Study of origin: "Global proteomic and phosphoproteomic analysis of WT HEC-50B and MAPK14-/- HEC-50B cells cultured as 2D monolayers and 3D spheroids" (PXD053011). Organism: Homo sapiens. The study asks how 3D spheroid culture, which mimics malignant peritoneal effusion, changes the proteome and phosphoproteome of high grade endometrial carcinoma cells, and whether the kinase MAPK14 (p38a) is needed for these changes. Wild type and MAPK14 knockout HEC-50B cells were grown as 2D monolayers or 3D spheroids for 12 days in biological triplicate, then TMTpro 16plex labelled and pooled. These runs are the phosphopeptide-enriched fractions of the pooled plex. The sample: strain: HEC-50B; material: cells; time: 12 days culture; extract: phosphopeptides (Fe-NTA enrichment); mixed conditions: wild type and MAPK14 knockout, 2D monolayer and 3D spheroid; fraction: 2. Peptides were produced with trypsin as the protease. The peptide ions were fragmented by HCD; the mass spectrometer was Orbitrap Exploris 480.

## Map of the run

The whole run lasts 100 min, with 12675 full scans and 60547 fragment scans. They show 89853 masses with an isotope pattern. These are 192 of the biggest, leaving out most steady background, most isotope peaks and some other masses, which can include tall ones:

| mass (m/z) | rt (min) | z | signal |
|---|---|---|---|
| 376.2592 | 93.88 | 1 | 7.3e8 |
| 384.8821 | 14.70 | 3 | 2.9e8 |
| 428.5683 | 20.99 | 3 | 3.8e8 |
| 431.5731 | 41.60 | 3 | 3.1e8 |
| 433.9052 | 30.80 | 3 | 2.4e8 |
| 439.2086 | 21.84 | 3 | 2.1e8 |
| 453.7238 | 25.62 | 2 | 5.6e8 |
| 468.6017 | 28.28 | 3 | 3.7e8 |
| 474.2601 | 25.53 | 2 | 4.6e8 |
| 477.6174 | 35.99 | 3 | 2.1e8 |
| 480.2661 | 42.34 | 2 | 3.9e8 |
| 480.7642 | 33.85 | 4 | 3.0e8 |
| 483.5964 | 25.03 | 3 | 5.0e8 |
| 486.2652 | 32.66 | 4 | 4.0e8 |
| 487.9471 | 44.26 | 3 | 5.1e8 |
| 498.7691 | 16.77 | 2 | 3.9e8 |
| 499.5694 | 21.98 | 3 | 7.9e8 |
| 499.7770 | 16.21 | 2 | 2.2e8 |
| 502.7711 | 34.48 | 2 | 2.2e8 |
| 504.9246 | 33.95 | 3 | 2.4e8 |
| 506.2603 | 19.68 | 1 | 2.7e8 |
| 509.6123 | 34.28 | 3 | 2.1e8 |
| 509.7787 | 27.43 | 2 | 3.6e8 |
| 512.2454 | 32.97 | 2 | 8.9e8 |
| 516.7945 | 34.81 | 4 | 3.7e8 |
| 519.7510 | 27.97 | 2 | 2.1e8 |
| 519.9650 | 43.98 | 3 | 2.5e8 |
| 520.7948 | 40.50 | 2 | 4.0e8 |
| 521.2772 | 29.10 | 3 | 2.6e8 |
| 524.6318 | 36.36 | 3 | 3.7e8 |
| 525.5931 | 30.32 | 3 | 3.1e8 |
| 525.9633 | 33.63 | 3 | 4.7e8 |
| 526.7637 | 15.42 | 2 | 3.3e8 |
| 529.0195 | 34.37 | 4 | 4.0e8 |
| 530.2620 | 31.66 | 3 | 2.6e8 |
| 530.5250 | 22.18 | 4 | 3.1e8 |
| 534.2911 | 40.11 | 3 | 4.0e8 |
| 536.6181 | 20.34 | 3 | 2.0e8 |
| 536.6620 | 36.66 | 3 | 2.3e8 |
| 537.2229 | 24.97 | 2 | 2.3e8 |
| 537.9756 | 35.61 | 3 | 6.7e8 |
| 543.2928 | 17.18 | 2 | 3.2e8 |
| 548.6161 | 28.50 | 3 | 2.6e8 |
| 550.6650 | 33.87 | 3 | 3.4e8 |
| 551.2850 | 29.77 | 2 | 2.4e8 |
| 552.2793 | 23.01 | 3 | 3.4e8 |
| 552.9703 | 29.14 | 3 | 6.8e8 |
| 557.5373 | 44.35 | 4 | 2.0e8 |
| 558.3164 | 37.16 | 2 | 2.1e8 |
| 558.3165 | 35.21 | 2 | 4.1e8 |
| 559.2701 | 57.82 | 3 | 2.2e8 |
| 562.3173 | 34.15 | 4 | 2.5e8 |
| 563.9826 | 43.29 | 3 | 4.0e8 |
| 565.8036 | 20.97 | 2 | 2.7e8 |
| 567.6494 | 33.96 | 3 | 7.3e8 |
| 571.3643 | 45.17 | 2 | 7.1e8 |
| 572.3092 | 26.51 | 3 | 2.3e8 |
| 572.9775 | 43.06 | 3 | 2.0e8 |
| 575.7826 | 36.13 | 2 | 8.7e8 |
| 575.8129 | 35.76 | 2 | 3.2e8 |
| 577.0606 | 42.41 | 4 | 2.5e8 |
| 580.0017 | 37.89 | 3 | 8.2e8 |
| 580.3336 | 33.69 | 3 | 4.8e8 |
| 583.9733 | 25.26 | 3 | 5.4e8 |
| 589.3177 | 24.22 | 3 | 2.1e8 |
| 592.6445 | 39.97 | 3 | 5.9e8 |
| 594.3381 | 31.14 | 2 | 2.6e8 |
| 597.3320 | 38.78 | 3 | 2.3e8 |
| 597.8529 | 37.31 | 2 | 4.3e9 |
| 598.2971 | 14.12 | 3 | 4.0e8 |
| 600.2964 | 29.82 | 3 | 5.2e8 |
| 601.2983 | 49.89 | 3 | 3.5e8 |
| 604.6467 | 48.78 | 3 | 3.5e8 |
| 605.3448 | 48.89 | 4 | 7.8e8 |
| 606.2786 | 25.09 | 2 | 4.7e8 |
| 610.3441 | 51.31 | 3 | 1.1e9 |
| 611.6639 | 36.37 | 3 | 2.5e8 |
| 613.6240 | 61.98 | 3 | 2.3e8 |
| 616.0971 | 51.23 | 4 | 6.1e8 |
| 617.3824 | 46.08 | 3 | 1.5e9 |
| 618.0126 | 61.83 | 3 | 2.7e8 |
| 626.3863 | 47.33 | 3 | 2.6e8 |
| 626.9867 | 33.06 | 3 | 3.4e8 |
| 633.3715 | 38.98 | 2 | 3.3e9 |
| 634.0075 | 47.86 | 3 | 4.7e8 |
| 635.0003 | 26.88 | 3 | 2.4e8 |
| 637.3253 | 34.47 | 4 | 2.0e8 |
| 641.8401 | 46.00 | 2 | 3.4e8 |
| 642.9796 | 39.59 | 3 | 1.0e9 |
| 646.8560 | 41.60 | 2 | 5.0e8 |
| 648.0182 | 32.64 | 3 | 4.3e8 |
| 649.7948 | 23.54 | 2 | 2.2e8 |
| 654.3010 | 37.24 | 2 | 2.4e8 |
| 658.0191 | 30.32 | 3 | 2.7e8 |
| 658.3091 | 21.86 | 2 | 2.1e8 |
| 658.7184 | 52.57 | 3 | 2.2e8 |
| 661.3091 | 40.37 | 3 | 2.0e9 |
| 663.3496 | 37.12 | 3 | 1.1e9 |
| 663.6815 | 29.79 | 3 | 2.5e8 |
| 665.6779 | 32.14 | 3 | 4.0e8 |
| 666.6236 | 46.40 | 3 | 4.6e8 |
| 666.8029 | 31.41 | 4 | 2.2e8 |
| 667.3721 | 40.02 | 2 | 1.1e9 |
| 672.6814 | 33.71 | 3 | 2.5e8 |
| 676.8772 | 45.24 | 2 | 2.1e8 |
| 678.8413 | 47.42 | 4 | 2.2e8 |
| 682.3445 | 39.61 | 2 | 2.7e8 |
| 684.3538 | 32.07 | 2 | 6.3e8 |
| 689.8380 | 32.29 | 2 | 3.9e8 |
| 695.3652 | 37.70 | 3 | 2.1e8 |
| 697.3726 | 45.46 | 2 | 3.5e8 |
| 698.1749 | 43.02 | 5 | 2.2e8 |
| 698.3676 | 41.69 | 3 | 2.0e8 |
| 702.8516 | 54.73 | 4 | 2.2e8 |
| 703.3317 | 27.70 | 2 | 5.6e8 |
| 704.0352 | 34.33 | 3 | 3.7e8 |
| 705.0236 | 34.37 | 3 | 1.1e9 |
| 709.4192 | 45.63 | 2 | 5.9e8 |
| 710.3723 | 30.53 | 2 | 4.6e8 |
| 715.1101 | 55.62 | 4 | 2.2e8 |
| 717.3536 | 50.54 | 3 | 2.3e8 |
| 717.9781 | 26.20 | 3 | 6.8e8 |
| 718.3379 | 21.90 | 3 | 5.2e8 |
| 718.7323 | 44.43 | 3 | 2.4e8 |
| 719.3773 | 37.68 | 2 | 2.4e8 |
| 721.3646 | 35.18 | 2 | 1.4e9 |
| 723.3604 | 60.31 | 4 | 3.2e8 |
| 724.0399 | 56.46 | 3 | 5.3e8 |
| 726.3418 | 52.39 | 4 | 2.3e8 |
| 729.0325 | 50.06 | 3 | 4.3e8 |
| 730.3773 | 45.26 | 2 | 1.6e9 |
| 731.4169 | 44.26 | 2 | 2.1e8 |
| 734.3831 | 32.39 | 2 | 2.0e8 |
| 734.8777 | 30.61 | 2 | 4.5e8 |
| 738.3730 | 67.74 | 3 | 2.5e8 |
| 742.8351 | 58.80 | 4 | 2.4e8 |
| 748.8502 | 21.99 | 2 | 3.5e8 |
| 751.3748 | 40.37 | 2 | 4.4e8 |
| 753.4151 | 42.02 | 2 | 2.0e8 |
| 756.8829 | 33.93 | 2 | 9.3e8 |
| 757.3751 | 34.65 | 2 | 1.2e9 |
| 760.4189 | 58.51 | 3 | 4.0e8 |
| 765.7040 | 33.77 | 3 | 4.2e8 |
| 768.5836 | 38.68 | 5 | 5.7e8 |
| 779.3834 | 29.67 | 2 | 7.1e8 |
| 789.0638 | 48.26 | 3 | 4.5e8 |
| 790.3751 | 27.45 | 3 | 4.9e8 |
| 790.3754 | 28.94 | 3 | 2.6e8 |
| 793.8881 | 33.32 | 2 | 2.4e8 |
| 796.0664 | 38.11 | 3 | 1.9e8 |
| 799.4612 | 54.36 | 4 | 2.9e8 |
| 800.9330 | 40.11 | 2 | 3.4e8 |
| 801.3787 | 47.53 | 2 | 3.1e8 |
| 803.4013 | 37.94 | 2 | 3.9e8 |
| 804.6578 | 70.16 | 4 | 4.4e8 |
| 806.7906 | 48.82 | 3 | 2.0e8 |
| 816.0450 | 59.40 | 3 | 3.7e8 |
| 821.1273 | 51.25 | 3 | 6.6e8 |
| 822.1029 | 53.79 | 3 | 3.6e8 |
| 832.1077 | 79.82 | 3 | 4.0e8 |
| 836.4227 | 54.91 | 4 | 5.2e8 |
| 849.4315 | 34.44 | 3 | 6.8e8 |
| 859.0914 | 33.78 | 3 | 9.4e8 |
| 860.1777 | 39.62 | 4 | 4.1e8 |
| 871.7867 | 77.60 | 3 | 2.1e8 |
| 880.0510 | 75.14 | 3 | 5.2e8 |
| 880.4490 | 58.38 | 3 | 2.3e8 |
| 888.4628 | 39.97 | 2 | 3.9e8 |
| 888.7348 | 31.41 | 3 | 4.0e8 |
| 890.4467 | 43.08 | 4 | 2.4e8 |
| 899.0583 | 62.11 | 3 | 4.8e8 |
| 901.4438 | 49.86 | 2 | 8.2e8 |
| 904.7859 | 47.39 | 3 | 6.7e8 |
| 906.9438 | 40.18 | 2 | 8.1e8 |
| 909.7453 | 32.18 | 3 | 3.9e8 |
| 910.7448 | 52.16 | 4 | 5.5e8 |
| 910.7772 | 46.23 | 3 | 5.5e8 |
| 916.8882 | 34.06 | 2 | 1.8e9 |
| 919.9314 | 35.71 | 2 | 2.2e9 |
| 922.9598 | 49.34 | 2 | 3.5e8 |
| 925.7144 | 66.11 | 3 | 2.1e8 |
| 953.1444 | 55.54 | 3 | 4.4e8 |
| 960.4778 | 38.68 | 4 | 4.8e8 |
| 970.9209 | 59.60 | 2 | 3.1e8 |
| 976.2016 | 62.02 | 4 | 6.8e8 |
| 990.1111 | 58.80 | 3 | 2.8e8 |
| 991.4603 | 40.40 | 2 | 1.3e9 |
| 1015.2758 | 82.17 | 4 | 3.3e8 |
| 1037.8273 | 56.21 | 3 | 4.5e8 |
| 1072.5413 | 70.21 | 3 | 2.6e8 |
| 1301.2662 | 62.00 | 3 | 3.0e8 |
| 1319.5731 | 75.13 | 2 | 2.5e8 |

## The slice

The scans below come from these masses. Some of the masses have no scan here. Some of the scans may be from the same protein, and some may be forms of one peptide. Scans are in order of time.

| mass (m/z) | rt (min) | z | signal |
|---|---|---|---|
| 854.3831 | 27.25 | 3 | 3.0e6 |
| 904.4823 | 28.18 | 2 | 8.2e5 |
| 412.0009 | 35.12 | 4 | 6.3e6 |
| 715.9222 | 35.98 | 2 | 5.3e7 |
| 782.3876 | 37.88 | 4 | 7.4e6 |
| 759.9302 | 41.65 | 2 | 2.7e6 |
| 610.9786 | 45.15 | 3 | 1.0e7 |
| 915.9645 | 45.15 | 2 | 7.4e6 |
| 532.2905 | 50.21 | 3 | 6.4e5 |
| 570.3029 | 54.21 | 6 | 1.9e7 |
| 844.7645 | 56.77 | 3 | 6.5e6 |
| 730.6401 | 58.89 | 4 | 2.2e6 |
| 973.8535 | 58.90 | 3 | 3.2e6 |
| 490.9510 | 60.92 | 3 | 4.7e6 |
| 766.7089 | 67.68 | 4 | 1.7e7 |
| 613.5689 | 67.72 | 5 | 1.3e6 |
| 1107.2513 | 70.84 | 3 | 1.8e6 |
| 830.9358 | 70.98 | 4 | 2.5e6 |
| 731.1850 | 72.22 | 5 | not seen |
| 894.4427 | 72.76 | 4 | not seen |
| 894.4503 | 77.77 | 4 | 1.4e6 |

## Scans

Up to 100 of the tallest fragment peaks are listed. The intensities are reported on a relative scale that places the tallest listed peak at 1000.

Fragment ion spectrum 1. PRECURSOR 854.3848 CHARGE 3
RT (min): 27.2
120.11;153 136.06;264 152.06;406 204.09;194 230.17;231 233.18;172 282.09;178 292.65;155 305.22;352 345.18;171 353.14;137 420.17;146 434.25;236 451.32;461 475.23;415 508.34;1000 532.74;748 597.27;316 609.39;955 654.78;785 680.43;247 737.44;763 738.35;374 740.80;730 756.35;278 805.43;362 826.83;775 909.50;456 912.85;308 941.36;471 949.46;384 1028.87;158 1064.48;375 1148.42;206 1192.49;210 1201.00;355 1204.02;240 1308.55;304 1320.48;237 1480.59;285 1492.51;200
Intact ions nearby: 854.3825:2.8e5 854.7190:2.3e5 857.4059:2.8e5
Fragment ions: 451.32 y1 +K[TMTpro] | 508.34 y2 +G | 609.39 y3 +T | 680.43 y4 +A | 737.44 y5 +G | 909.50 y7 +GD | 434.25 b1 +[TMTpro]-E | 949.46 b5 | 475.23 b5^2+ | 1064.48 b6 +D | 532.74 b6^2+ | 597.27 b7^2+ +E | 1308.55 b8 +D | 654.78 b8^2+ | 1480.59 b10 +GD | 740.80 b10^2+ | 826.83 b12^2+ +GD | 912.85 b14^2+ +GD | 941.36 b15^2+ +G | 305.22 tag ion
Top candidate: [TMTpro]-ERDEDDEDGDGDGDGATGK[TMTpro] (0.99)
Protein: Methionine aminopeptidase 2 (METAP2, P50579)

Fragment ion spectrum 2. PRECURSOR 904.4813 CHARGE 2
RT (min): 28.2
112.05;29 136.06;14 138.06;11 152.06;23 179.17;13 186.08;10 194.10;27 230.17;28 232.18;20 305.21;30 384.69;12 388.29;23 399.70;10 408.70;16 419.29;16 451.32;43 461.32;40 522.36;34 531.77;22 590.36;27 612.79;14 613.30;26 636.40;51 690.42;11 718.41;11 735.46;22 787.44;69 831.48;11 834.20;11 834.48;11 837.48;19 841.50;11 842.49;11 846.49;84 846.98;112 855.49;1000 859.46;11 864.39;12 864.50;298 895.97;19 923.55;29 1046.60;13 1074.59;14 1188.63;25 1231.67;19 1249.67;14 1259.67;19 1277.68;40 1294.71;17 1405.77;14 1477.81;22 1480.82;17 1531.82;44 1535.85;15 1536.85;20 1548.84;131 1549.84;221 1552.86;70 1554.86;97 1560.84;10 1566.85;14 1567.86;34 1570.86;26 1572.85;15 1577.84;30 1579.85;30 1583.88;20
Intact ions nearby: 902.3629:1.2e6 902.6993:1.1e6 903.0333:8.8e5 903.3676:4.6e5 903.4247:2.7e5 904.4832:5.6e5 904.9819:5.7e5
Fragment ions: 451.32 y1 +K[TMTpro] | 522.36 y2 +A | 636.40 y3 +N | 923.55 y6 +STV | 461.32 b1 +[TMTpro]-R | 590.36 b2 +E | 718.41 b3 +Q | 1249.67 y9-H3PO4 | 787.44 b4-H3PO4 | 1074.59 b7-H3PO4 | 1188.63 b8-H3PO4 | 1259.67 b9-H3PO4 | 690.42 a3 | 855.49 prec-H3PO4^2+ | 895.97 prec-NH3^2+ | 305.21 tag ion
Top candidate: [TMTpro]-REQS[Phospho]STVNAK[TMTpro] (0.95)
Protein: ATP-binding cassette sub-family F member 3 (ABCF3, Q9NUQ8)

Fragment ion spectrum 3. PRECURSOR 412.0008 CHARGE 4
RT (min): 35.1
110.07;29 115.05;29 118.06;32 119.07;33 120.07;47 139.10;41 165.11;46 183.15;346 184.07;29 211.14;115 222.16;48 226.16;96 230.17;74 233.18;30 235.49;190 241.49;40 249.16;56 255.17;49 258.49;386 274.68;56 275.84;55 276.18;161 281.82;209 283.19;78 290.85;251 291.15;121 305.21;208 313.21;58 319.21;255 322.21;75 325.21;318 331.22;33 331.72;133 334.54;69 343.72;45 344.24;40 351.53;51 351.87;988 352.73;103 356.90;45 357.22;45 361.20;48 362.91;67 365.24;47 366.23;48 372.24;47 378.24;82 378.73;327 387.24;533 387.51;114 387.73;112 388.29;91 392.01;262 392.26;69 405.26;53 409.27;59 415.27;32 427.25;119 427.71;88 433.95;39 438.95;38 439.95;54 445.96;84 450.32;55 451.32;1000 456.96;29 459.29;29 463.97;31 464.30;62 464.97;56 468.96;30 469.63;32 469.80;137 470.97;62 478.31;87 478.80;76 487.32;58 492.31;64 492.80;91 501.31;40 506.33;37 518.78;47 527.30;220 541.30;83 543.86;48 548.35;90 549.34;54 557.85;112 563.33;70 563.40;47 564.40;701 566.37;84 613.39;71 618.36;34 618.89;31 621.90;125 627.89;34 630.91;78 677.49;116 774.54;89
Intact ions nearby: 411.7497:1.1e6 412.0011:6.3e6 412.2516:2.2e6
Fragment ions: 451.32 y1 +K[TMTpro] | 564.40 y2 +L | 677.49 y3 +L | 774.54 y4 +P | 548.35 b2 +[TMTpro]-SR | 274.68 b2^2+ | 352.73 b3^2+ +R | 235.49 b3^3+ | 291.15 b4^3+ +S[Phospho] | 541.30 b6^2+ +PL | 361.20 b6^3+ | 343.72 b3-H2O^2+ | 387.24 b4-H3PO4^2+ | 427.71 b4-NH3^2+ | 492.31 b6-H3PO4^2+ | 387.51 prec-H3PO4^4+ | 305.21 tag ion
Top candidate: [TMTpro]-SRRS[Phospho]PLLK[TMTpro] (0.98)
Protein: Kinesin-like protein KIF20A (KIF20A, O95235)

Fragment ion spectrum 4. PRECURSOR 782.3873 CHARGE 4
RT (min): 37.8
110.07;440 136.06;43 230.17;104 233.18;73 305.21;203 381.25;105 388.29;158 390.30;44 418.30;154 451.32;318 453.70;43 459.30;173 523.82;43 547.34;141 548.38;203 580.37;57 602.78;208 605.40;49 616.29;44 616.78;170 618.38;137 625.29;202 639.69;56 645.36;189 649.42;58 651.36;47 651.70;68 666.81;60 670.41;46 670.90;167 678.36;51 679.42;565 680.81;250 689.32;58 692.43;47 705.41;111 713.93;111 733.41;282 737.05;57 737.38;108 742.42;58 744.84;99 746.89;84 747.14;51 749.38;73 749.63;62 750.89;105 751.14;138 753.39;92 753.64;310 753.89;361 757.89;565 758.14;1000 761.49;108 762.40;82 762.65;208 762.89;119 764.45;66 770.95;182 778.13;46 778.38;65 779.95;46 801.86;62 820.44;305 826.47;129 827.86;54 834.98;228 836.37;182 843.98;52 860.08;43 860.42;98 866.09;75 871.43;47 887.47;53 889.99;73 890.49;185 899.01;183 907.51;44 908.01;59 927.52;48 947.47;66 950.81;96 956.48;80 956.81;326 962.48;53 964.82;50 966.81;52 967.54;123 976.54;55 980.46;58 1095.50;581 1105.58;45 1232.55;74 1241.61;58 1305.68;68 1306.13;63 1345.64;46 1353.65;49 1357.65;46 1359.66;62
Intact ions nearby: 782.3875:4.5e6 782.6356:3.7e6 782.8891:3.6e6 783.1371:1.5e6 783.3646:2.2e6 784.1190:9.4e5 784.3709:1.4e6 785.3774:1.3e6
Fragment ions: 451.32 y1 +K[TMTpro] | 761.49 y4 +PGR | 381.25 y4^2+ | 459.30 y5^2+ +R | 523.82 y6^2+ +E | 580.37 y7^2+ +L | 679.42 y9^2+ +PT | 418.30 b1 +[TMTpro]-L | 547.34 b2 +E | 618.38 b3 +A | 705.41 b4 +S | 820.44 b5 +D | 980.46 b6 +C[Carbamidomethyl] | 1095.50 b7 +D | 1232.55 b8 +H | 616.78 b8^2+ | 680.81 b9^2+ +Q | 744.84 b10^2+ +Q | 801.86 b11^2+ +N | 670.41 y9-H2O^2+ | 670.90 y9-NH3^2+ | 713.93 y10-H3PO4^2+ | 770.95 y11-H3PO4^2+ | 834.98 y12-H3PO4^2+ | 899.01 y13-H3PO4^2+ | 967.54 y14-H3PO4^2+ | 1241.61 y19-H3PO4^2+ | 1306.13 y20-H3PO4^2+ | 836.37 b12-H3PO4^2+ | 390.30 a1 | 757.89 prec-H3PO4^4+ | 778.13 prec-NH3^4+ | 110.07 imm(H) | 305.21 tag ion | 758.14 prec-H3PO4^4+ isotope | 778.38 prec-NH3^4+ isotope
Top candidate: [TMTpro]-LEASDC[Carbamidomethyl]DHQQNS[Phospho]PTLERPGRK[TMTpro] (0.98)
Protein: Nicotinamide/nicotinic acid mononucleotide adenylyltransferase 1 (NMNAT1, Q9HAN9)

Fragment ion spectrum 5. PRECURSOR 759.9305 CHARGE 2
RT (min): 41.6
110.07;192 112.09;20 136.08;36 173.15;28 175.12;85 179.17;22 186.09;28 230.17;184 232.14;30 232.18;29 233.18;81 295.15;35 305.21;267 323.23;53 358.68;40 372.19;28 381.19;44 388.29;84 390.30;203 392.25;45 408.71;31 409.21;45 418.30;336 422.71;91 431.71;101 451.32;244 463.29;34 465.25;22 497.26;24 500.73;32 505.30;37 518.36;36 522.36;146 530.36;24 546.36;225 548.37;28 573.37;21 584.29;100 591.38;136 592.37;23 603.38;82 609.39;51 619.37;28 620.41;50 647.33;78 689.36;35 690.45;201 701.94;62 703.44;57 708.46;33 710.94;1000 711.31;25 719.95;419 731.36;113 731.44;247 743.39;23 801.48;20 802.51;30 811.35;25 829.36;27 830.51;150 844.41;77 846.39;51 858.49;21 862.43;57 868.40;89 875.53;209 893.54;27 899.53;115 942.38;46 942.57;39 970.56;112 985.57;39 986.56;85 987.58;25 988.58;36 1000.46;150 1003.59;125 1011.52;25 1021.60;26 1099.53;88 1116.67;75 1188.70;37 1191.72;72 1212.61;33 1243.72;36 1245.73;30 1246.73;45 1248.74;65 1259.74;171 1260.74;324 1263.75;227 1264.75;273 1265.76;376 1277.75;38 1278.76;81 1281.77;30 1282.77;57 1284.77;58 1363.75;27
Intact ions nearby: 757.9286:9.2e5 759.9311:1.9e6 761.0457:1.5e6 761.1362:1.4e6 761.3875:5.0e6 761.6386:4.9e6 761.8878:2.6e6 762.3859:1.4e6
Fragment ions: 451.32 y1 +K[TMTpro] | 522.36 y2 +A | 689.36 y3 +S[Phospho] | 418.30 b1 +[TMTpro]-L | 546.36 b2 +Q | 603.38 b3 +G | 731.44 b4 +Q | 830.51 b5 +V | 591.38 y3-H3PO4 | 690.45 y4-H3PO4 | 875.53 y6-H3PO4 | 1003.59 y7-H3PO4 | 899.53 b6-H3PO4 | 970.56 b7-H3PO4 | 390.30 a1 | 518.36 a2 | 703.44 a4 | 802.51 a5 | 710.94 prec-H3PO4^2+ | 305.21 tag ion
Top candidate: [TMTpro]-LQGQVS[Phospho]AK[TMTpro] (0.99)
Protein: Kinesin-like protein KIF20A (KIF20A, O95235)

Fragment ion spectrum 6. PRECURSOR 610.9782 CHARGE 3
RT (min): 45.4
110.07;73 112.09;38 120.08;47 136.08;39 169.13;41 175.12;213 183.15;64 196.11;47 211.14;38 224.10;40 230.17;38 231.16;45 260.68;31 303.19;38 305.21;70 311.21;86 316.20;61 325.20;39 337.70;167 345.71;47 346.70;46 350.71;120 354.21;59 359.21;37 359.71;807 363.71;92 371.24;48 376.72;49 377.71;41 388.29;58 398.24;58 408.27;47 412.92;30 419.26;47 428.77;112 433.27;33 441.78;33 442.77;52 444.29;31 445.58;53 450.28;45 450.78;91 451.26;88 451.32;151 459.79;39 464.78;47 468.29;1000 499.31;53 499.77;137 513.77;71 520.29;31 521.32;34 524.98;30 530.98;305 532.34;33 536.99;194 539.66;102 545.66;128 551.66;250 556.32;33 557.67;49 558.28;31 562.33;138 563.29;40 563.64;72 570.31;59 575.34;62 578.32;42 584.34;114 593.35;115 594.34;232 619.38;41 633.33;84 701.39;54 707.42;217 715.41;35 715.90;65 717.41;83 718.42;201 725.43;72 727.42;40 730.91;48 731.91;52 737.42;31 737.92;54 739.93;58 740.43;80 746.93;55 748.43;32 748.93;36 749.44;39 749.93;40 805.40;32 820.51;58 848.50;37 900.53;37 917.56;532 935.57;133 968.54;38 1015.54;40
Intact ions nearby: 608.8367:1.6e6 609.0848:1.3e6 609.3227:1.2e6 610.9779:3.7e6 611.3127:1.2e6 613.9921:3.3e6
Fragment ions: 175.12 y1 +R | 371.24 y3 +PV | 468.29 y4 +P | 805.40 y7 +IGS[Phospho] | 1015.54 y9 +PI | 231.16 b1^2+ +[TMTpro]-R | 325.20 b3^2+ +ST | 513.77 b6^2+ +S[Phospho]PI | 570.31 b7^2+ +I | 354.21 y3-NH3 | 450.28 y4-H2O | 451.26 y4-NH3 | 594.34 y6-H3PO4 | 707.42 y7-H3PO4 | 820.51 y8-H3PO4 | 917.56 y9-H3PO4 | 316.20 b3-H2O^2+ | 718.42 b4-H3PO4 | 359.71 b4-H3PO4^2+ | 464.78 b6-H3PO4^2+ | 521.32 b7-H3PO4^2+ | 633.33 b9-H3PO4^2+ | 578.32 prec-H3PO4^3+ | 183.15 internal PI-CO | 211.14 internal PI | 112.09 imm(R-NH3) | 305.21 tag ion
Top candidate: [TMTpro]-RSTS[Phospho]PIIGS[Phospho]PPVR (0.90); [TMTpro]-RS[Phospho]TSPIIGS[Phospho]PPVR (0.05)
Localization is not certain.
Protein: Isoform 4 of Protein PAT1 homolog 1 (PATL1, Q86TB9-4) (or a close relative)

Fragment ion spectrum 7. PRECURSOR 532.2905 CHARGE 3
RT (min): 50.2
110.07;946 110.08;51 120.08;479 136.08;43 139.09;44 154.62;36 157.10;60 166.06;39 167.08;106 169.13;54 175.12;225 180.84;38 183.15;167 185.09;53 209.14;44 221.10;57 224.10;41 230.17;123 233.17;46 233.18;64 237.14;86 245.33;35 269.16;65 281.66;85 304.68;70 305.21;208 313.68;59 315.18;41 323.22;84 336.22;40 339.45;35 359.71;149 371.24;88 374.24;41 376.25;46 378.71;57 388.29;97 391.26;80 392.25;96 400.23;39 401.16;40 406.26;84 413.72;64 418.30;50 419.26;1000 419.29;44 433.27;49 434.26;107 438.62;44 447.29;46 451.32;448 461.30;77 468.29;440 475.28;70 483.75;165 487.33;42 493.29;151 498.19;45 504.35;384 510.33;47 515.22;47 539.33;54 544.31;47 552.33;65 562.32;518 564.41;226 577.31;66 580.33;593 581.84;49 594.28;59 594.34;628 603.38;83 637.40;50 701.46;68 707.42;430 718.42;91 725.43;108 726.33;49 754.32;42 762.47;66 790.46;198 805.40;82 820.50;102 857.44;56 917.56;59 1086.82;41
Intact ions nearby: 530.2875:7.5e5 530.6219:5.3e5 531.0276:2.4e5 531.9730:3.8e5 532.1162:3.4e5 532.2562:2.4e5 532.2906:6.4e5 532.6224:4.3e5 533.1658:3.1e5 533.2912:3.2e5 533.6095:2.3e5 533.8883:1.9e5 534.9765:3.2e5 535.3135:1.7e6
Relative to scan 6, this peptide measures about 236.06 Da lighter. Recurring here: scan 6's y1, y3, y4 and y7.
Fragment ions: 175.12 y1 +R | 371.24 y3 +PV | 468.29 y4 +P | 805.40 y7 +IGS[Phospho] | 392.25 b1 +[TMTpro]-S | 493.29 b2 +T | 580.33 b3 +S | 790.46 b5 +PI | 269.16 y5-H3PO4^2+ | 594.34 y6-H3PO4 | 707.42 y7-H3PO4 | 820.50 y8-H3PO4 | 917.56 y9-H3PO4 | 475.28 b2-H2O | 562.32 b3-H2O | 552.33 a3 | 762.47 a5 | 305.21 tag ion
Top candidate: [TMTpro]-STSPIIGS[Phospho]PPVR (0.99)
Protein: Isoform 4 of Protein PAT1 homolog 1 (PATL1, Q86TB9-4) (or a close relative)

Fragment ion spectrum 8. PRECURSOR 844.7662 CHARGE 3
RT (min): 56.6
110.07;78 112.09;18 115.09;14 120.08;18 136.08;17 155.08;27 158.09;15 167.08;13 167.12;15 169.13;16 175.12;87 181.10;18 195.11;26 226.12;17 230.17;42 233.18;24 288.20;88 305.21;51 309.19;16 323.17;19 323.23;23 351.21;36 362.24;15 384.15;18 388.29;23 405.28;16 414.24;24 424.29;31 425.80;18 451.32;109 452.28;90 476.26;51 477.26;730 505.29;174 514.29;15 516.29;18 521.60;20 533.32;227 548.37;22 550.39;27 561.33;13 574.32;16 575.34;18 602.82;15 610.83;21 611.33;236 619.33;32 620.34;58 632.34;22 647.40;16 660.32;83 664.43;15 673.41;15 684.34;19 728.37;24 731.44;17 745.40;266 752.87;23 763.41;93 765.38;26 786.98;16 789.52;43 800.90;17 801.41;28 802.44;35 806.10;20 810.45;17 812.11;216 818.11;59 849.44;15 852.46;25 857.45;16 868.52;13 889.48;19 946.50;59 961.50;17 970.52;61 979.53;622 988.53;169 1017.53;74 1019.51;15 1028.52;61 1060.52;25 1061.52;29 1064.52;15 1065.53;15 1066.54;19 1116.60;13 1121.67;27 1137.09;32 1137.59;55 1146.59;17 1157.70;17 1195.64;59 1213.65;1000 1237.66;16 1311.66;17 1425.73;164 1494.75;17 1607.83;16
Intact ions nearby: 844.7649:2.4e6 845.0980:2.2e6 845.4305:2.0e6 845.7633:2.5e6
Fragment ions: 175.12 y1 +R | 288.20 y2 +L | 632.34 y5 +SQE | 802.44 y7 +AV | 889.48 y8 +S | 946.50 y9 +G | 1017.53 y10 +A | 1116.60 y11 +V | 1213.65 y12 +P | 1425.73 y14 +PD | 1028.52 y19^2+ | 362.24 b1 +[TMTpro]-G | 477.26 b2 +D | 574.32 b3 +P | 414.24 b5^2+ +PR | 660.32 b9^2+ | 158.09 y1-NH3 | 1195.64 y12-H2O | 1311.66 y13-NH3 | 1494.75 y15-H3PO4 | 1607.83 y16-H3PO4 | 979.53 y19-H3PO4^2+ | 1019.51 y19-H2O^2+ | 810.45 b5-NH3 | 505.29 b7-H3PO4^2+ | 611.33 b9-H3PO4^2+ | 852.46 b15-H3PO4^2+ | 812.11 prec-H3PO4^3+ | 167.12 internal PP-CO | 195.11 internal PP | 351.21 internal PPR | 112.09 imm(R-NH3) | 305.21 tag ion
Top candidate: [TMTpro]-GDPPRLS[Phospho]PDPVAGSAVSQELR (0.99)
Protein: Telomerase Cajal body protein 1 (WRAP53, Q9BUR4)

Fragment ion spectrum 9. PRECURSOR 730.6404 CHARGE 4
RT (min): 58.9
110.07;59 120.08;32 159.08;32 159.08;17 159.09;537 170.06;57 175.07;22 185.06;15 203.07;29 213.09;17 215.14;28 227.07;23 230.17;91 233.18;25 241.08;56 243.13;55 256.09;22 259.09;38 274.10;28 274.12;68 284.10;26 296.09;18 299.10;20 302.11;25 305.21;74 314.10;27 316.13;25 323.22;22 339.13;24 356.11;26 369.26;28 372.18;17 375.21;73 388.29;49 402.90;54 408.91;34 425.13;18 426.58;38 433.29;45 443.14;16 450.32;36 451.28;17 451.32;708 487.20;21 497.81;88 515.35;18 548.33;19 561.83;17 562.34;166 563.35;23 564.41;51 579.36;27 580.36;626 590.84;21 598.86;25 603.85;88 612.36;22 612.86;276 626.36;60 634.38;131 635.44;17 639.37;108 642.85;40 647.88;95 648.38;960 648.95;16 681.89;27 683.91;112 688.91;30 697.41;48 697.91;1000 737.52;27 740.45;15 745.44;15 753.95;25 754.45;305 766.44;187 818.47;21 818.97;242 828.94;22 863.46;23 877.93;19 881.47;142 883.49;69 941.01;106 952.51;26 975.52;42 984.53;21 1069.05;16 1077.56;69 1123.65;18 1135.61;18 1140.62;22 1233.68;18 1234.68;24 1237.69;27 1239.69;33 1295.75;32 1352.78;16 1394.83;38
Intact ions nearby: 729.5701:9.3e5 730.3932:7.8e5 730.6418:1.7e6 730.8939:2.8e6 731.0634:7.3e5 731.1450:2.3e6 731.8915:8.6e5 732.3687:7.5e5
Fragment ions: 451.32 y1 +K[TMTpro] | 580.36 y2 +E | 766.44 y3 +W | 881.47 y4 +D | 952.51 y5 +A | 737.52 b1 +[TMTpro]-K[TMTpro] | 369.26 b1^2+ | 433.29 b2^2+ +Q | 497.81 b3^2+ +E | 1123.65 b4 +E | 562.34 b4^2+ | 612.86 b5^2+ +T | 1295.75 b6 +A | 648.38 b6^2+ | 1394.83 b7 +V | 697.91 b7^2+ | 754.45 b8^2+ +L | 818.97 b9^2+ +E | 883.49 b10^2+ +E | 941.01 b11^2+ +D | 984.53 b12^2+ +S | 1077.56 b14^2+ +AD | 375.21 y3-NH3^2+ | 863.46 y4-H2O | 603.85 b5-H2O^2+ | 639.37 b6-H2O^2+ | 688.91 b7-H2O^2+ | 975.52 b12-H2O^2+ | 1069.05 b14-NH3^2+ | 159.08 internal SA | 175.07 internal DS-CO | 185.06 internal DS-H2O | 203.07 internal DS | 215.14 internal LE-CO | 241.08 internal EE-H2O | 243.13 internal LE | 256.09 internal DSA-H2O | 259.09 internal EE | 274.10 internal DSA | 274.12 internal DW-CO | 302.11 internal DW | 316.13 internal WE | 372.18 internal LEE | 487.20 internal LEED | 159.09 imm(W) | 305.21 tag ion
Top candidate: [TMTpro]-K[TMTpro]QEETAVLEEDSADWEK[TMTpro] (0.99)
Protein: Synapse-associated protein 1 (SYAP1, Q96A49)

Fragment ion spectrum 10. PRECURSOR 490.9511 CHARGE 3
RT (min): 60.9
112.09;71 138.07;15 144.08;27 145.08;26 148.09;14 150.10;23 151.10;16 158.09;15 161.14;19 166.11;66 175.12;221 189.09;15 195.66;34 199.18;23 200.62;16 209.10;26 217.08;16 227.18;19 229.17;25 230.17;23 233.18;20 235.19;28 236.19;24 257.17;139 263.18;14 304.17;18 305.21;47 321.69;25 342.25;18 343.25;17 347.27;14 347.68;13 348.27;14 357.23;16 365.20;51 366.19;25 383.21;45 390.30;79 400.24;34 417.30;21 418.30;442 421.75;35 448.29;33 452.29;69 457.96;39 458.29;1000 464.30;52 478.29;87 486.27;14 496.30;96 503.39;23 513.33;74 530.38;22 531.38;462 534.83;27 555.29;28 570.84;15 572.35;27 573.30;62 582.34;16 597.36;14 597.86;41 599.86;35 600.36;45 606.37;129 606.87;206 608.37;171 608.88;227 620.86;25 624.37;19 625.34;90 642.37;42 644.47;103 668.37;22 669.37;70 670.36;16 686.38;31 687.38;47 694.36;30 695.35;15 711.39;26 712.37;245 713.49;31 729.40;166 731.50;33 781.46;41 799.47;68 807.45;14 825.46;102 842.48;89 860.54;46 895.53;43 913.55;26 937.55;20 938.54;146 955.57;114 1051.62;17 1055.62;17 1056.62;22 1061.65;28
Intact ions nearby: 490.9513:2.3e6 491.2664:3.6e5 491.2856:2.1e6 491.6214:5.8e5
Fragment ions: 175.12 y1 +R | 166.11 y2^2+ +R | 418.30 b1 +[TMTpro]-I | 531.38 b2 +L | 644.47 b3 +L | 731.50 b4 +S | 860.54 b5 +E | 158.09 y1-NH3 | 400.24 y3-H3PO4 | 200.62 y3-H3PO4^2+ | 513.33 y4-H3PO4 | 257.17 y4-H3PO4^2+ | 642.37 y5-H3PO4 | 321.69 y5-H3PO4^2+ | 729.40 y6-H3PO4 | 365.20 y6-H3PO4^2+ | 842.48 y7-H3PO4 | 421.75 y7-H3PO4^2+ | 955.57 y8-H3PO4 | 478.29 y8-H3PO4^2+ | 713.49 b4-H2O | 390.30 a1 | 503.39 a2 | 458.29 prec-H3PO4^3+ | 189.09 internal SE-CO | 199.18 internal LL-CO | 217.08 internal SE | 227.18 internal LL | 112.09 imm(R-NH3) | 305.21 tag ion
Top candidate: [TMTpro]-ILLSELS[Phospho]RR (0.99)
Protein: Eukaryotic translation initiation factor 2 subunit 1 (EIF2S1, P05198)

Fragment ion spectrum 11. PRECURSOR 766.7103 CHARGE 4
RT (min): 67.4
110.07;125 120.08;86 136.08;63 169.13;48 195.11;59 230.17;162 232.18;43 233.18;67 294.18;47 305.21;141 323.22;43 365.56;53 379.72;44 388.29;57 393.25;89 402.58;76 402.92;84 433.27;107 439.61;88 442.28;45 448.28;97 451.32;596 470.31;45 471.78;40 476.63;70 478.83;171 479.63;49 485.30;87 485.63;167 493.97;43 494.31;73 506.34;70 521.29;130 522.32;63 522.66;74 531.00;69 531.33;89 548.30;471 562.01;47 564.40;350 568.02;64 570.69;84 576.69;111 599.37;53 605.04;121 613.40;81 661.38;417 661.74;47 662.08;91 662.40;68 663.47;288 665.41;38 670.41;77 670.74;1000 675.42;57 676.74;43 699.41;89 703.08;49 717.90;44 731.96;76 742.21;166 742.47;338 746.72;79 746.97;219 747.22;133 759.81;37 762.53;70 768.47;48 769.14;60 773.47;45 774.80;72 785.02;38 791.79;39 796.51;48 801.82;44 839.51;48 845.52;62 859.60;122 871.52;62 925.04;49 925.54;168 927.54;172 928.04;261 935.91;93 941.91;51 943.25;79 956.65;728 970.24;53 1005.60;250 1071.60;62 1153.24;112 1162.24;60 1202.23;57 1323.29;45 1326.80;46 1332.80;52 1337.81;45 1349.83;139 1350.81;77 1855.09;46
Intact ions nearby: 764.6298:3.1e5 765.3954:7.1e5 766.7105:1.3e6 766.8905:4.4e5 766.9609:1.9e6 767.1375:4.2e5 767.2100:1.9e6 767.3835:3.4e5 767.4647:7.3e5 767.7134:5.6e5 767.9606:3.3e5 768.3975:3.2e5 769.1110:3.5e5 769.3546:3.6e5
Fragment ions: 451.32 y1 +K[TMTpro] | 564.40 y2 +I | 663.47 y3 +V | 762.53 y4 +V | 859.60 y5 +P | 956.65 y6 +P | 478.83 y6^2+ | 1202.23 y16^2+ | 801.82 y16^3+ | 839.51 y17^3+ +L | 433.27 b1 +[TMTpro]-Q | 548.30 b2 +D | 661.38 b3 +L | 871.52 b5 +PL | 1071.60 b7 +AE | 699.41 b10^2+ +AVR | 470.31 y6-NH3^2+ | 785.02 y9-H3PO4^2+ | 1153.24 y16-H3PO4^2+ | 925.54 b6-NH3 | 1005.60 b13-H3PO4^2+ | 742.21 prec-H3PO4^4+ | 294.18 internal PPV | 393.25 internal PPVV | 506.34 internal PPVVI | 305.21 tag ion | 742.47 prec-H3PO4^4+ isotope
Top candidate: [TMTpro]-QDLPLAEAVRPK[TMTpro]T[Phospho]PPVVIK[TMTpro] (0.99)
Protein: Synapse-associated protein 1 (SYAP1, Q96A49)

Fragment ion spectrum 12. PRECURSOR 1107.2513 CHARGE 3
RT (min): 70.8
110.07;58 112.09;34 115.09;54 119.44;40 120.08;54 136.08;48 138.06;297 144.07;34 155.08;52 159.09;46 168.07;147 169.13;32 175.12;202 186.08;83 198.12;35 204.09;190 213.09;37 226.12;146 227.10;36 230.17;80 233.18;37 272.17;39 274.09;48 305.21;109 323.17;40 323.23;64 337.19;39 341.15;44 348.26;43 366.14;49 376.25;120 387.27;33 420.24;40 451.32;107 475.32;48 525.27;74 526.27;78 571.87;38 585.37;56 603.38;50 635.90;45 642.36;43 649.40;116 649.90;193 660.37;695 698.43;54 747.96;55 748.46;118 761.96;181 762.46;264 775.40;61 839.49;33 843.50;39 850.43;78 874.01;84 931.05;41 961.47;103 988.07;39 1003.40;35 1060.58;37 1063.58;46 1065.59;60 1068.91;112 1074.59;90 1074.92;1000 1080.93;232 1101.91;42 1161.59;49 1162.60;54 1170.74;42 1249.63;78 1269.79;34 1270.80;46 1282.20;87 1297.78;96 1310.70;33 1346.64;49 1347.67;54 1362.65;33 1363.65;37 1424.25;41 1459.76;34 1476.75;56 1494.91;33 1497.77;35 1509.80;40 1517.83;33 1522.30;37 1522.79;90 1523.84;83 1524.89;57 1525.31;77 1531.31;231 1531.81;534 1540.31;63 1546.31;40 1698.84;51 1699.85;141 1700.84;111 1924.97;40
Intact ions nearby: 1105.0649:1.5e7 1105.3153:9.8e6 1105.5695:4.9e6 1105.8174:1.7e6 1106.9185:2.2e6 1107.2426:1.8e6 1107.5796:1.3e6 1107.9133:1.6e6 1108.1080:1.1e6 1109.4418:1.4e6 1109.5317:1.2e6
Fragment ions: 175.12 y1 +R | 387.27 y3 +VL | 660.37 y6 +GSE | 775.40 y7 +D | 961.47 y8 +W | 1161.59 y10 +SI | 1362.65 y12 +NS | 376.25 b1 +[TMTpro]-A | 475.32 b2 +V | 603.38 b3 +Q | 585.37 b8^2+ | 1297.78 b9 +Q | 649.40 b9^2+ | 761.96 b11^2+ +PQ | 642.36 y6-H2O | 1698.84 y16-H3PO4 | 843.50 b5-NH3 | 348.26 a1 | 323.17 internal PQP | 112.09 imm(R-NH3) | 159.09 imm(W) | 305.21 tag ion | 649.90 b9^2+ isotope | 762.46 b11^2+ isotope | 1162.60 y10 isotope | 1363.65 y12 isotope | 1699.85 y16-H3PO4 isotope
Top candidate: [TMTpro]-AVQTRPVLQPQPGS[Phospho]LNSSIWDGSEVLR at M+1 (0.35); [TMTpro]-AVQTRPVLQPQPGS[Phospho]LN[Deamidated]SSIWDGSEVLR (0.30); [TMTpro]-AVQTRPVLQPQPGSLNS[Phospho]SIWDGSEVLR at M+1 (0.25); [TMTpro]-AVQTRPVLQPQ[Deamidated]PGS[Phospho]LNSSIWDGSEVLR (0.05)
Protein: Isoform 4 of Protein PAT1 homolog 1 (PATL1, Q86TB9-4) (or a close relative)

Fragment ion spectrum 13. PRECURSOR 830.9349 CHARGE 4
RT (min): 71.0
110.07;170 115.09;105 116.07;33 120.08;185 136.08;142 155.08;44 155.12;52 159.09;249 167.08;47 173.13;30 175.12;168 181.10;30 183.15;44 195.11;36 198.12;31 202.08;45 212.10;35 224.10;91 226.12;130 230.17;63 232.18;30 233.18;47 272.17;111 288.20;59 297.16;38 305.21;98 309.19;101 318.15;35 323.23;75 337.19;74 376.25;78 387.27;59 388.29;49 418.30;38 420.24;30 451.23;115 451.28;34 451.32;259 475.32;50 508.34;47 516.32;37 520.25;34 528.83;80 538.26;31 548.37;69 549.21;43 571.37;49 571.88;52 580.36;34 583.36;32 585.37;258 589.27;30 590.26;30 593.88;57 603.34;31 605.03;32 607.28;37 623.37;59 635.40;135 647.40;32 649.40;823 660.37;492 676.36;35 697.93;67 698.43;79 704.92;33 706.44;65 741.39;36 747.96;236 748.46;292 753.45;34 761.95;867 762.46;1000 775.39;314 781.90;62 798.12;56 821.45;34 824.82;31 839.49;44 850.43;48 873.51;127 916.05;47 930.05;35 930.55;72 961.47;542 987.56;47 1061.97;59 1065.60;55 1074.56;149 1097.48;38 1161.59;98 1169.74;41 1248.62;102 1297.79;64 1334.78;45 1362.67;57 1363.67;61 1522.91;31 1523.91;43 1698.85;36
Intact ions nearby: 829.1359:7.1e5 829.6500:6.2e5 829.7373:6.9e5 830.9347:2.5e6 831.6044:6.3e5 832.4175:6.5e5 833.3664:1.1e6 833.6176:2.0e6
Fragment ions: 175.12 y1 +R | 288.20 y2 +L | 387.27 y3 +V | 516.32 y4 +E | 603.34 y5 +S | 660.37 y6 +G | 775.39 y7 +D | 961.47 y8 +W | 1074.56 y9 +I | 1161.59 y10 +S | 1248.62 y11 +S | 1362.67 y12 +N | 376.25 b1 +[TMTpro]-A | 475.32 b2 +V | 528.83 b7^2+ | 1169.74 b8 +L | 585.37 b8^2+ | 1297.79 b9 +Q | 649.40 b9^2+ | 697.93 b10^2+ +P | 1522.91 b11 +Q | 761.95 b11^2+ | 1698.85 y16-H3PO4 | 753.45 b11-NH3^2+ | 873.51 b14-H3PO4^2+ | 930.05 b15-H3PO4^2+ | 155.08 internal PG | 198.12 internal QP-CO | 202.08 internal NS | 226.12 internal QP | 451.23 internal QPQP | 549.21 internal PGS[Phospho]LN | 159.09 imm(W) | 305.21 tag ion | 698.43 b10^2+ isotope | 762.46 b11^2+ isotope | 930.55 b15-H3PO4^2+ isotope | 1363.67 y12 isotope | 1523.91 b11 isotope
Top candidate: [TMTpro]-AVQTRPVLQPQPGS[Phospho]LNSSIWDGSEVLR at M+2 (0.85); [TMTpro]-AVQTRPVLQPQPGS[Phospho]LN[Deamidated]SSIWDGSEVLR at M+1 (0.10)
Either deamidation, or the instrument picked a heavier isotope.
Protein: Isoform 4 of Protein PAT1 homolog 1 (PATL1, Q86TB9-4) (or a close relative)

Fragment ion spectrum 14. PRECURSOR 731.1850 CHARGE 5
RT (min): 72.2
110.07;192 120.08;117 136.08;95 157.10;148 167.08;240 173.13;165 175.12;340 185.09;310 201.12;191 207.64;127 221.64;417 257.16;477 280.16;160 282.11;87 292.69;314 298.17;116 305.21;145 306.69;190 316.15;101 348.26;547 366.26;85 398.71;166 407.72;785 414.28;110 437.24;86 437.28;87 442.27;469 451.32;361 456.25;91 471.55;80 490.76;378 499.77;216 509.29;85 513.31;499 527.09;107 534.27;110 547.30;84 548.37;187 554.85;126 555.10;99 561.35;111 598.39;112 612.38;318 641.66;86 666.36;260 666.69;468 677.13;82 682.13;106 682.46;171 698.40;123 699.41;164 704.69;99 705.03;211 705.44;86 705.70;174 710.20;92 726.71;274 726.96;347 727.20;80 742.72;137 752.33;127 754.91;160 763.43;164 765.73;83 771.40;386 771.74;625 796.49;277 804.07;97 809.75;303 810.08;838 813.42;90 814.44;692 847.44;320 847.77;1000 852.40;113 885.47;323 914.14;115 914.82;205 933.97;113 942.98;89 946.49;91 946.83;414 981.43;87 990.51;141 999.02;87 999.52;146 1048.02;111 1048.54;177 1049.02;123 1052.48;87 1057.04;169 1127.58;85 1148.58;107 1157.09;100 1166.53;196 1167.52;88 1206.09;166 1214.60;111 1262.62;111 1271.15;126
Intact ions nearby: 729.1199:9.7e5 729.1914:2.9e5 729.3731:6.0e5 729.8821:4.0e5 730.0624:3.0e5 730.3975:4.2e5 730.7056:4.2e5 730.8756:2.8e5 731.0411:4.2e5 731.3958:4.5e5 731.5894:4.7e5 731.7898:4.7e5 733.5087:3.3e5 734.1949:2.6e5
Fragment ions: 175.12 y1 +R | 763.43 y12^2+ | 509.29 y12^3+ | 885.47 y14^2+ +ED | 942.98 y15^2+ +N[Deamidated] | 999.52 y16^2+ +L | 666.69 y16^3+ | 1057.04 y17^2+ +D | 705.03 y17^3+ | 742.72 y18^3+ +L | 1157.09 y19^2+ +S | 771.74 y19^3+ | 1214.60 y20^2+ +D | 810.08 y20^3+ | 1271.15 y21^2+ +L | 847.77 y21^3+ | 946.83 y24^3+ +PSI | 442.27 b1 +[TMTpro]-H | 221.64 b1^2+ | 513.31 b2 +A | 257.16 b2^2+ | 612.38 b3 +V | 306.69 b3^2+ | 699.41 b4 +S | 814.44 b5 +D | 407.72 b5^2+ | 456.25 b6^2+ +P | 499.77 b7^2+ +S | 754.91 y12-NH3^2+ | 933.97 y15-H2O^2+ | 990.51 y16-H2O^2+ | 1148.58 y19-NH3^2+ | 1206.09 y20-NH3^2+ | 398.71 b5-H2O^2+ | 490.76 b7-H2O^2+ | 414.28 a1 | 157.10 internal PS-CO | 167.08 internal PS-H2O | 173.13 internal SI-CO | 185.09 internal PS | 201.12 internal SI | 280.16 internal PSI-H2O | 298.17 internal PSI | 316.15 internal LDS | 110.07 imm(H) | 305.21 tag ion
Top candidate: [TMTpro]-HAVSDPSILDSLDLN[Deamidated]EDEREVLINNINRR (0.95)
Protein: Eukaryotic translation initiation factor 2 subunit 1 (EIF2S1, P05198)

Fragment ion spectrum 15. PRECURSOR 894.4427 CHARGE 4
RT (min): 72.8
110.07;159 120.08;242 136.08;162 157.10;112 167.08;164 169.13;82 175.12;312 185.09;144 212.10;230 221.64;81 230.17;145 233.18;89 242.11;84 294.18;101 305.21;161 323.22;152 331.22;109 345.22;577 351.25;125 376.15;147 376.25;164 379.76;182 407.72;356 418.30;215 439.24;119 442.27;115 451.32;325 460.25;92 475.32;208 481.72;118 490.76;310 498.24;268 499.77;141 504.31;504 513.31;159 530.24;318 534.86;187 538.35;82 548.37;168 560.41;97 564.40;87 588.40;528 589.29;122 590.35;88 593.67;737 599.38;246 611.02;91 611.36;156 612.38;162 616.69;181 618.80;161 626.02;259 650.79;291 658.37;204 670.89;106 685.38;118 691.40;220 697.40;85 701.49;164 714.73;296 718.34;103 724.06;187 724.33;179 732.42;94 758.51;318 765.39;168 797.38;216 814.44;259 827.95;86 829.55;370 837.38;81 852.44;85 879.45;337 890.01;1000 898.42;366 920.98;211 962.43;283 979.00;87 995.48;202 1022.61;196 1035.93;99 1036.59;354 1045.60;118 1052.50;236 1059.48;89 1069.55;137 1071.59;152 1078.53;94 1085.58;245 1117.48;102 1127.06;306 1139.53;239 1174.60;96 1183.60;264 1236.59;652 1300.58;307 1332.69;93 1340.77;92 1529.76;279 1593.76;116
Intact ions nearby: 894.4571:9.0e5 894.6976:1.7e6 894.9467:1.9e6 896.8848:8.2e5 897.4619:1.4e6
Relative to scan 14, this peptide measures about 77.15 Da lighter. Recurring here: that scan's b1, b1^2+, b2, b3, b5, b5^2+, b7^2+ and y1.
Fragment ions: 175.12 y1 +R | 685.38 y11^2+ | 920.98 y15^2+ | 442.27 b1 +[TMTpro]-H | 221.64 b1^2+ | 513.31 b2 +A | 612.38 b3 +V | 814.44 b5 +SD | 407.72 b5^2+ | 499.77 b7^2+ +PS | 1069.55 y18-H3PO4^2+ | 1127.06 y19-H3PO4^2+ | 1183.60 y20-H3PO4^2+ | 490.76 b7-H2O^2+ | 110.07 imm(H) | 305.21 tag ion
Top candidate: [TMTpro]-HAVSDPSILDS[Phospho]LDLNEDEREVLINNINR (0.85)
Protein: Eukaryotic translation initiation factor 2 subunit 1 (EIF2S1, P05198)

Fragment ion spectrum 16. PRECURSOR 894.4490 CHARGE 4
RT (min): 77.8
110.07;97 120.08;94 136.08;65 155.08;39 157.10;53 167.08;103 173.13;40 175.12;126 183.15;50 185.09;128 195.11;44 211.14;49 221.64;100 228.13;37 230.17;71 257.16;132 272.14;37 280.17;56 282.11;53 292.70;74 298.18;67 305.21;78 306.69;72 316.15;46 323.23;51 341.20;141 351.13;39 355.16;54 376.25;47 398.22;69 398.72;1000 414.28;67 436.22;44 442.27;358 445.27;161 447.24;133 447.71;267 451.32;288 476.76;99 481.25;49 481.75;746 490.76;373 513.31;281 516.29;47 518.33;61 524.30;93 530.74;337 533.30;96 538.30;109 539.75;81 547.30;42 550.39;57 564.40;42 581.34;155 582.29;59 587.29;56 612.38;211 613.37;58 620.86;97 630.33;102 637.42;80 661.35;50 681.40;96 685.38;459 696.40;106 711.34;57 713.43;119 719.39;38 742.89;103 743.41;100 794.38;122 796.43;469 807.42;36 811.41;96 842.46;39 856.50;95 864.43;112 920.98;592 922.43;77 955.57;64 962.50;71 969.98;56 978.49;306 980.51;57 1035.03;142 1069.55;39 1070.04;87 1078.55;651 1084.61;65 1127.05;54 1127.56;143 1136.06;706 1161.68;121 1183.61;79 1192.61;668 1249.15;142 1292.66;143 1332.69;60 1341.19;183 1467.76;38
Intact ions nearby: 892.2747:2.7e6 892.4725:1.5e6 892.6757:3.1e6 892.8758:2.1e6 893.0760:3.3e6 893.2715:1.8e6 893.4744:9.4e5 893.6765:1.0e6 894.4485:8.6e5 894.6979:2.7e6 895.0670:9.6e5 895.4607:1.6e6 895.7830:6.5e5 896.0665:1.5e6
Same precursor as scan 15, but 5 min later. A modification may sit on another residue here, which would move the fragments between the two sites. Shared peaks include scan 15's b1, b1^2+, b2, b3, y1, y11^2+ and y15^2+.
Fragment ions: 175.12 y1 +R | 516.29 y4 +NIN | 630.33 y5 +N | 743.41 y6 +I | 856.50 y7 +L | 955.57 y8 +V | 1084.61 y9 +E | 620.86 y10^2+ +R | 685.38 y11^2+ +E | 742.89 y12^2+ +D | 807.42 y13^2+ +E | 864.43 y14^2+ +N | 920.98 y15^2+ +L | 978.49 y16^2+ +D | 1035.03 y17^2+ +L | 1078.55 y18^2+ +S | 1136.06 y19^2+ +D | 1192.61 y20^2+ +L | 1249.15 y21^2+ +I | 1292.66 y22^2+ +S | 1341.19 y23^2+ +P | 442.27 b1 +[TMTpro]-H | 221.64 b1^2+ | 513.31 b2 +A | 257.16 b2^2+ | 612.38 b3 +V | 306.69 b3^2+ | 447.71 b5^2+ +S[Phospho]D | 539.75 b7^2+ +PS | 272.14 y2-NH3 | 1467.76 y12-NH3 | 969.98 y16-NH3^2+ | 1069.55 y18-H2O^2+ | 1070.04 y18-NH3^2+ | 1127.05 y19-H2O^2+ | 1127.56 y19-NH3^2+ | 1183.61 y20-H2O^2+ | 1332.69 y23-NH3^2+ | 681.40 b4-H3PO4 | 341.20 b4-H3PO4^2+ | 796.43 b5-H3PO4 | 398.72 b5-H3PO4^2+ | 447.24 b6-H3PO4^2+ | 980.51 b7-H3PO4 | 490.76 b7-H3PO4^2+ | 530.74 b7-H2O^2+ | 547.30 b8-H3PO4^2+ | 587.29 b8-H2O^2+ | 661.35 b10-H3PO4^2+ | 414.28 a1 | 157.10 internal PS-CO | 167.08 internal PS-H2O | 185.09 internal PS | 228.13 internal LN | 280.17 internal PSI-H2O | 298.18 internal PSI | 316.15 internal LDS | 110.07 imm(H) | 305.21 tag ion
Top candidate: [TMTpro]-HAVS[Phospho]DPSILDSLDLNEDEREVLINNINR (0.99)
Protein: Eukaryotic translation initiation factor 2 subunit 1 (EIF2S1, P05198)

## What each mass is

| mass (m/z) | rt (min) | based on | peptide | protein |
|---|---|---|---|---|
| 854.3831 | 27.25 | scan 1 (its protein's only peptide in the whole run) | [TMTpro]-ERDEDDEDGDGDGDGATGK[TMTpro] | METAP2 (rests on one peptide) |
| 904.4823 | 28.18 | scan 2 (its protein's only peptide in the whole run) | [TMTpro]-REQS[Phospho]STVNAK[TMTpro] | ABCF3 (rests on one peptide) |
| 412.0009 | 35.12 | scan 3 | [TMTpro]-SRRS[Phospho]PLLK[TMTpro] | KIF20A |
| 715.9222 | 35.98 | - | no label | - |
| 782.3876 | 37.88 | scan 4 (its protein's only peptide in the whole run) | [TMTpro]-LEASDC[Carbamidomethyl]DHQQNS[Phospho]PTLERPGRK[TMTpro] | NMNAT1 (rests on one peptide) |
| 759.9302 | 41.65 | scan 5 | [TMTpro]-LQGQVS[Phospho]AK[TMTpro] | KIF20A |
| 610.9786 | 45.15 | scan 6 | [TMTpro]-RSTS[Phospho]PIIGS[Phospho]PPVR (site uncertain) | PATL1 (or a close relative) |
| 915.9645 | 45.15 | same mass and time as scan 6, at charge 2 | [TMTpro]-RSTS[Phospho]PIIGS[Phospho]PPVR (site uncertain) | PATL1 (or a close relative) |
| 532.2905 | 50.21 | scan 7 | [TMTpro]-STSPIIGS[Phospho]PPVR | PATL1 (or a close relative) |
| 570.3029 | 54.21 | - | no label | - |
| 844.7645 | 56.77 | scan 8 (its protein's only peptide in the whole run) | [TMTpro]-GDPPRLS[Phospho]PDPVAGSAVSQELR | WRAP53 (rests on one peptide) |
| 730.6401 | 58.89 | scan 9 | [TMTpro]-K[TMTpro]QEETAVLEEDSADWEK[TMTpro] | SYAP1 |
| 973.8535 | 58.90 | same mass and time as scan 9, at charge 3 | [TMTpro]-K[TMTpro]QEETAVLEEDSADWEK[TMTpro] | SYAP1 |
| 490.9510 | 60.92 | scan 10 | [TMTpro]-ILLSELS[Phospho]RR | EIF2S1 |
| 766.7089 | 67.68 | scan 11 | [TMTpro]-QDLPLAEAVRPK[TMTpro]T[Phospho]PPVVIK[TMTpro] | SYAP1 |
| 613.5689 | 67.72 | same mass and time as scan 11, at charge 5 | [TMTpro]-QDLPLAEAVRPK[TMTpro]T[Phospho]PPVVIK[TMTpro] | SYAP1 |
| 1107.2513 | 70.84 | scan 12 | [TMTpro]-AVQTRPVLQPQPGS[Phospho]LNSSIWDGSEVLR at M+1 (modification uncertain) | PATL1 (or a close relative) |
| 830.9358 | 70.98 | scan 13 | [TMTpro]-AVQTRPVLQPQPGS[Phospho]LNSSIWDGSEVLR at M+2 | PATL1 (or a close relative) |
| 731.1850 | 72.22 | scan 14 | [TMTpro]-HAVSDPSILDSLDLN[Deamidated]EDEREVLINNINRR | EIF2S1 |
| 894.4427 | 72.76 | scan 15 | [TMTpro]-HAVSDPSILDS[Phospho]LDLNEDEREVLINNINR | EIF2S1 |
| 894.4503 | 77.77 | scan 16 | [TMTpro]-HAVS[Phospho]DPSILDSLDLNEDEREVLINNINR | EIF2S1 |

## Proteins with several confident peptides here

- Scans 3 and 5: 2 peptides of Kinesin-like protein KIF20A (KIF20A, O95235). These scans cover residues 820-827 and 875-882 of its 890 residues.
- Scans 6, 7, 12 and 13: 3 peptides of Isoform 4 of Protein PAT1 homolog 1 (PATL1, Q86TB9-4). These scans cover residues 107-133 and 176-188 of its 703 residues. Each could also come from a close relative.
- Scans 9 and 11: 2 peptides of Synapse-associated protein 1 (SYAP1, Q96A49). These scans cover residues 236-254 and 302-318 of its 352 residues.
- Scans 10, 14, 15 and 16: 3 peptides of Eukaryotic translation initiation factor 2 subunit 1 (EIF2S1, P05198). These scans cover residues 46-54 and 155-183 of its 315 residues.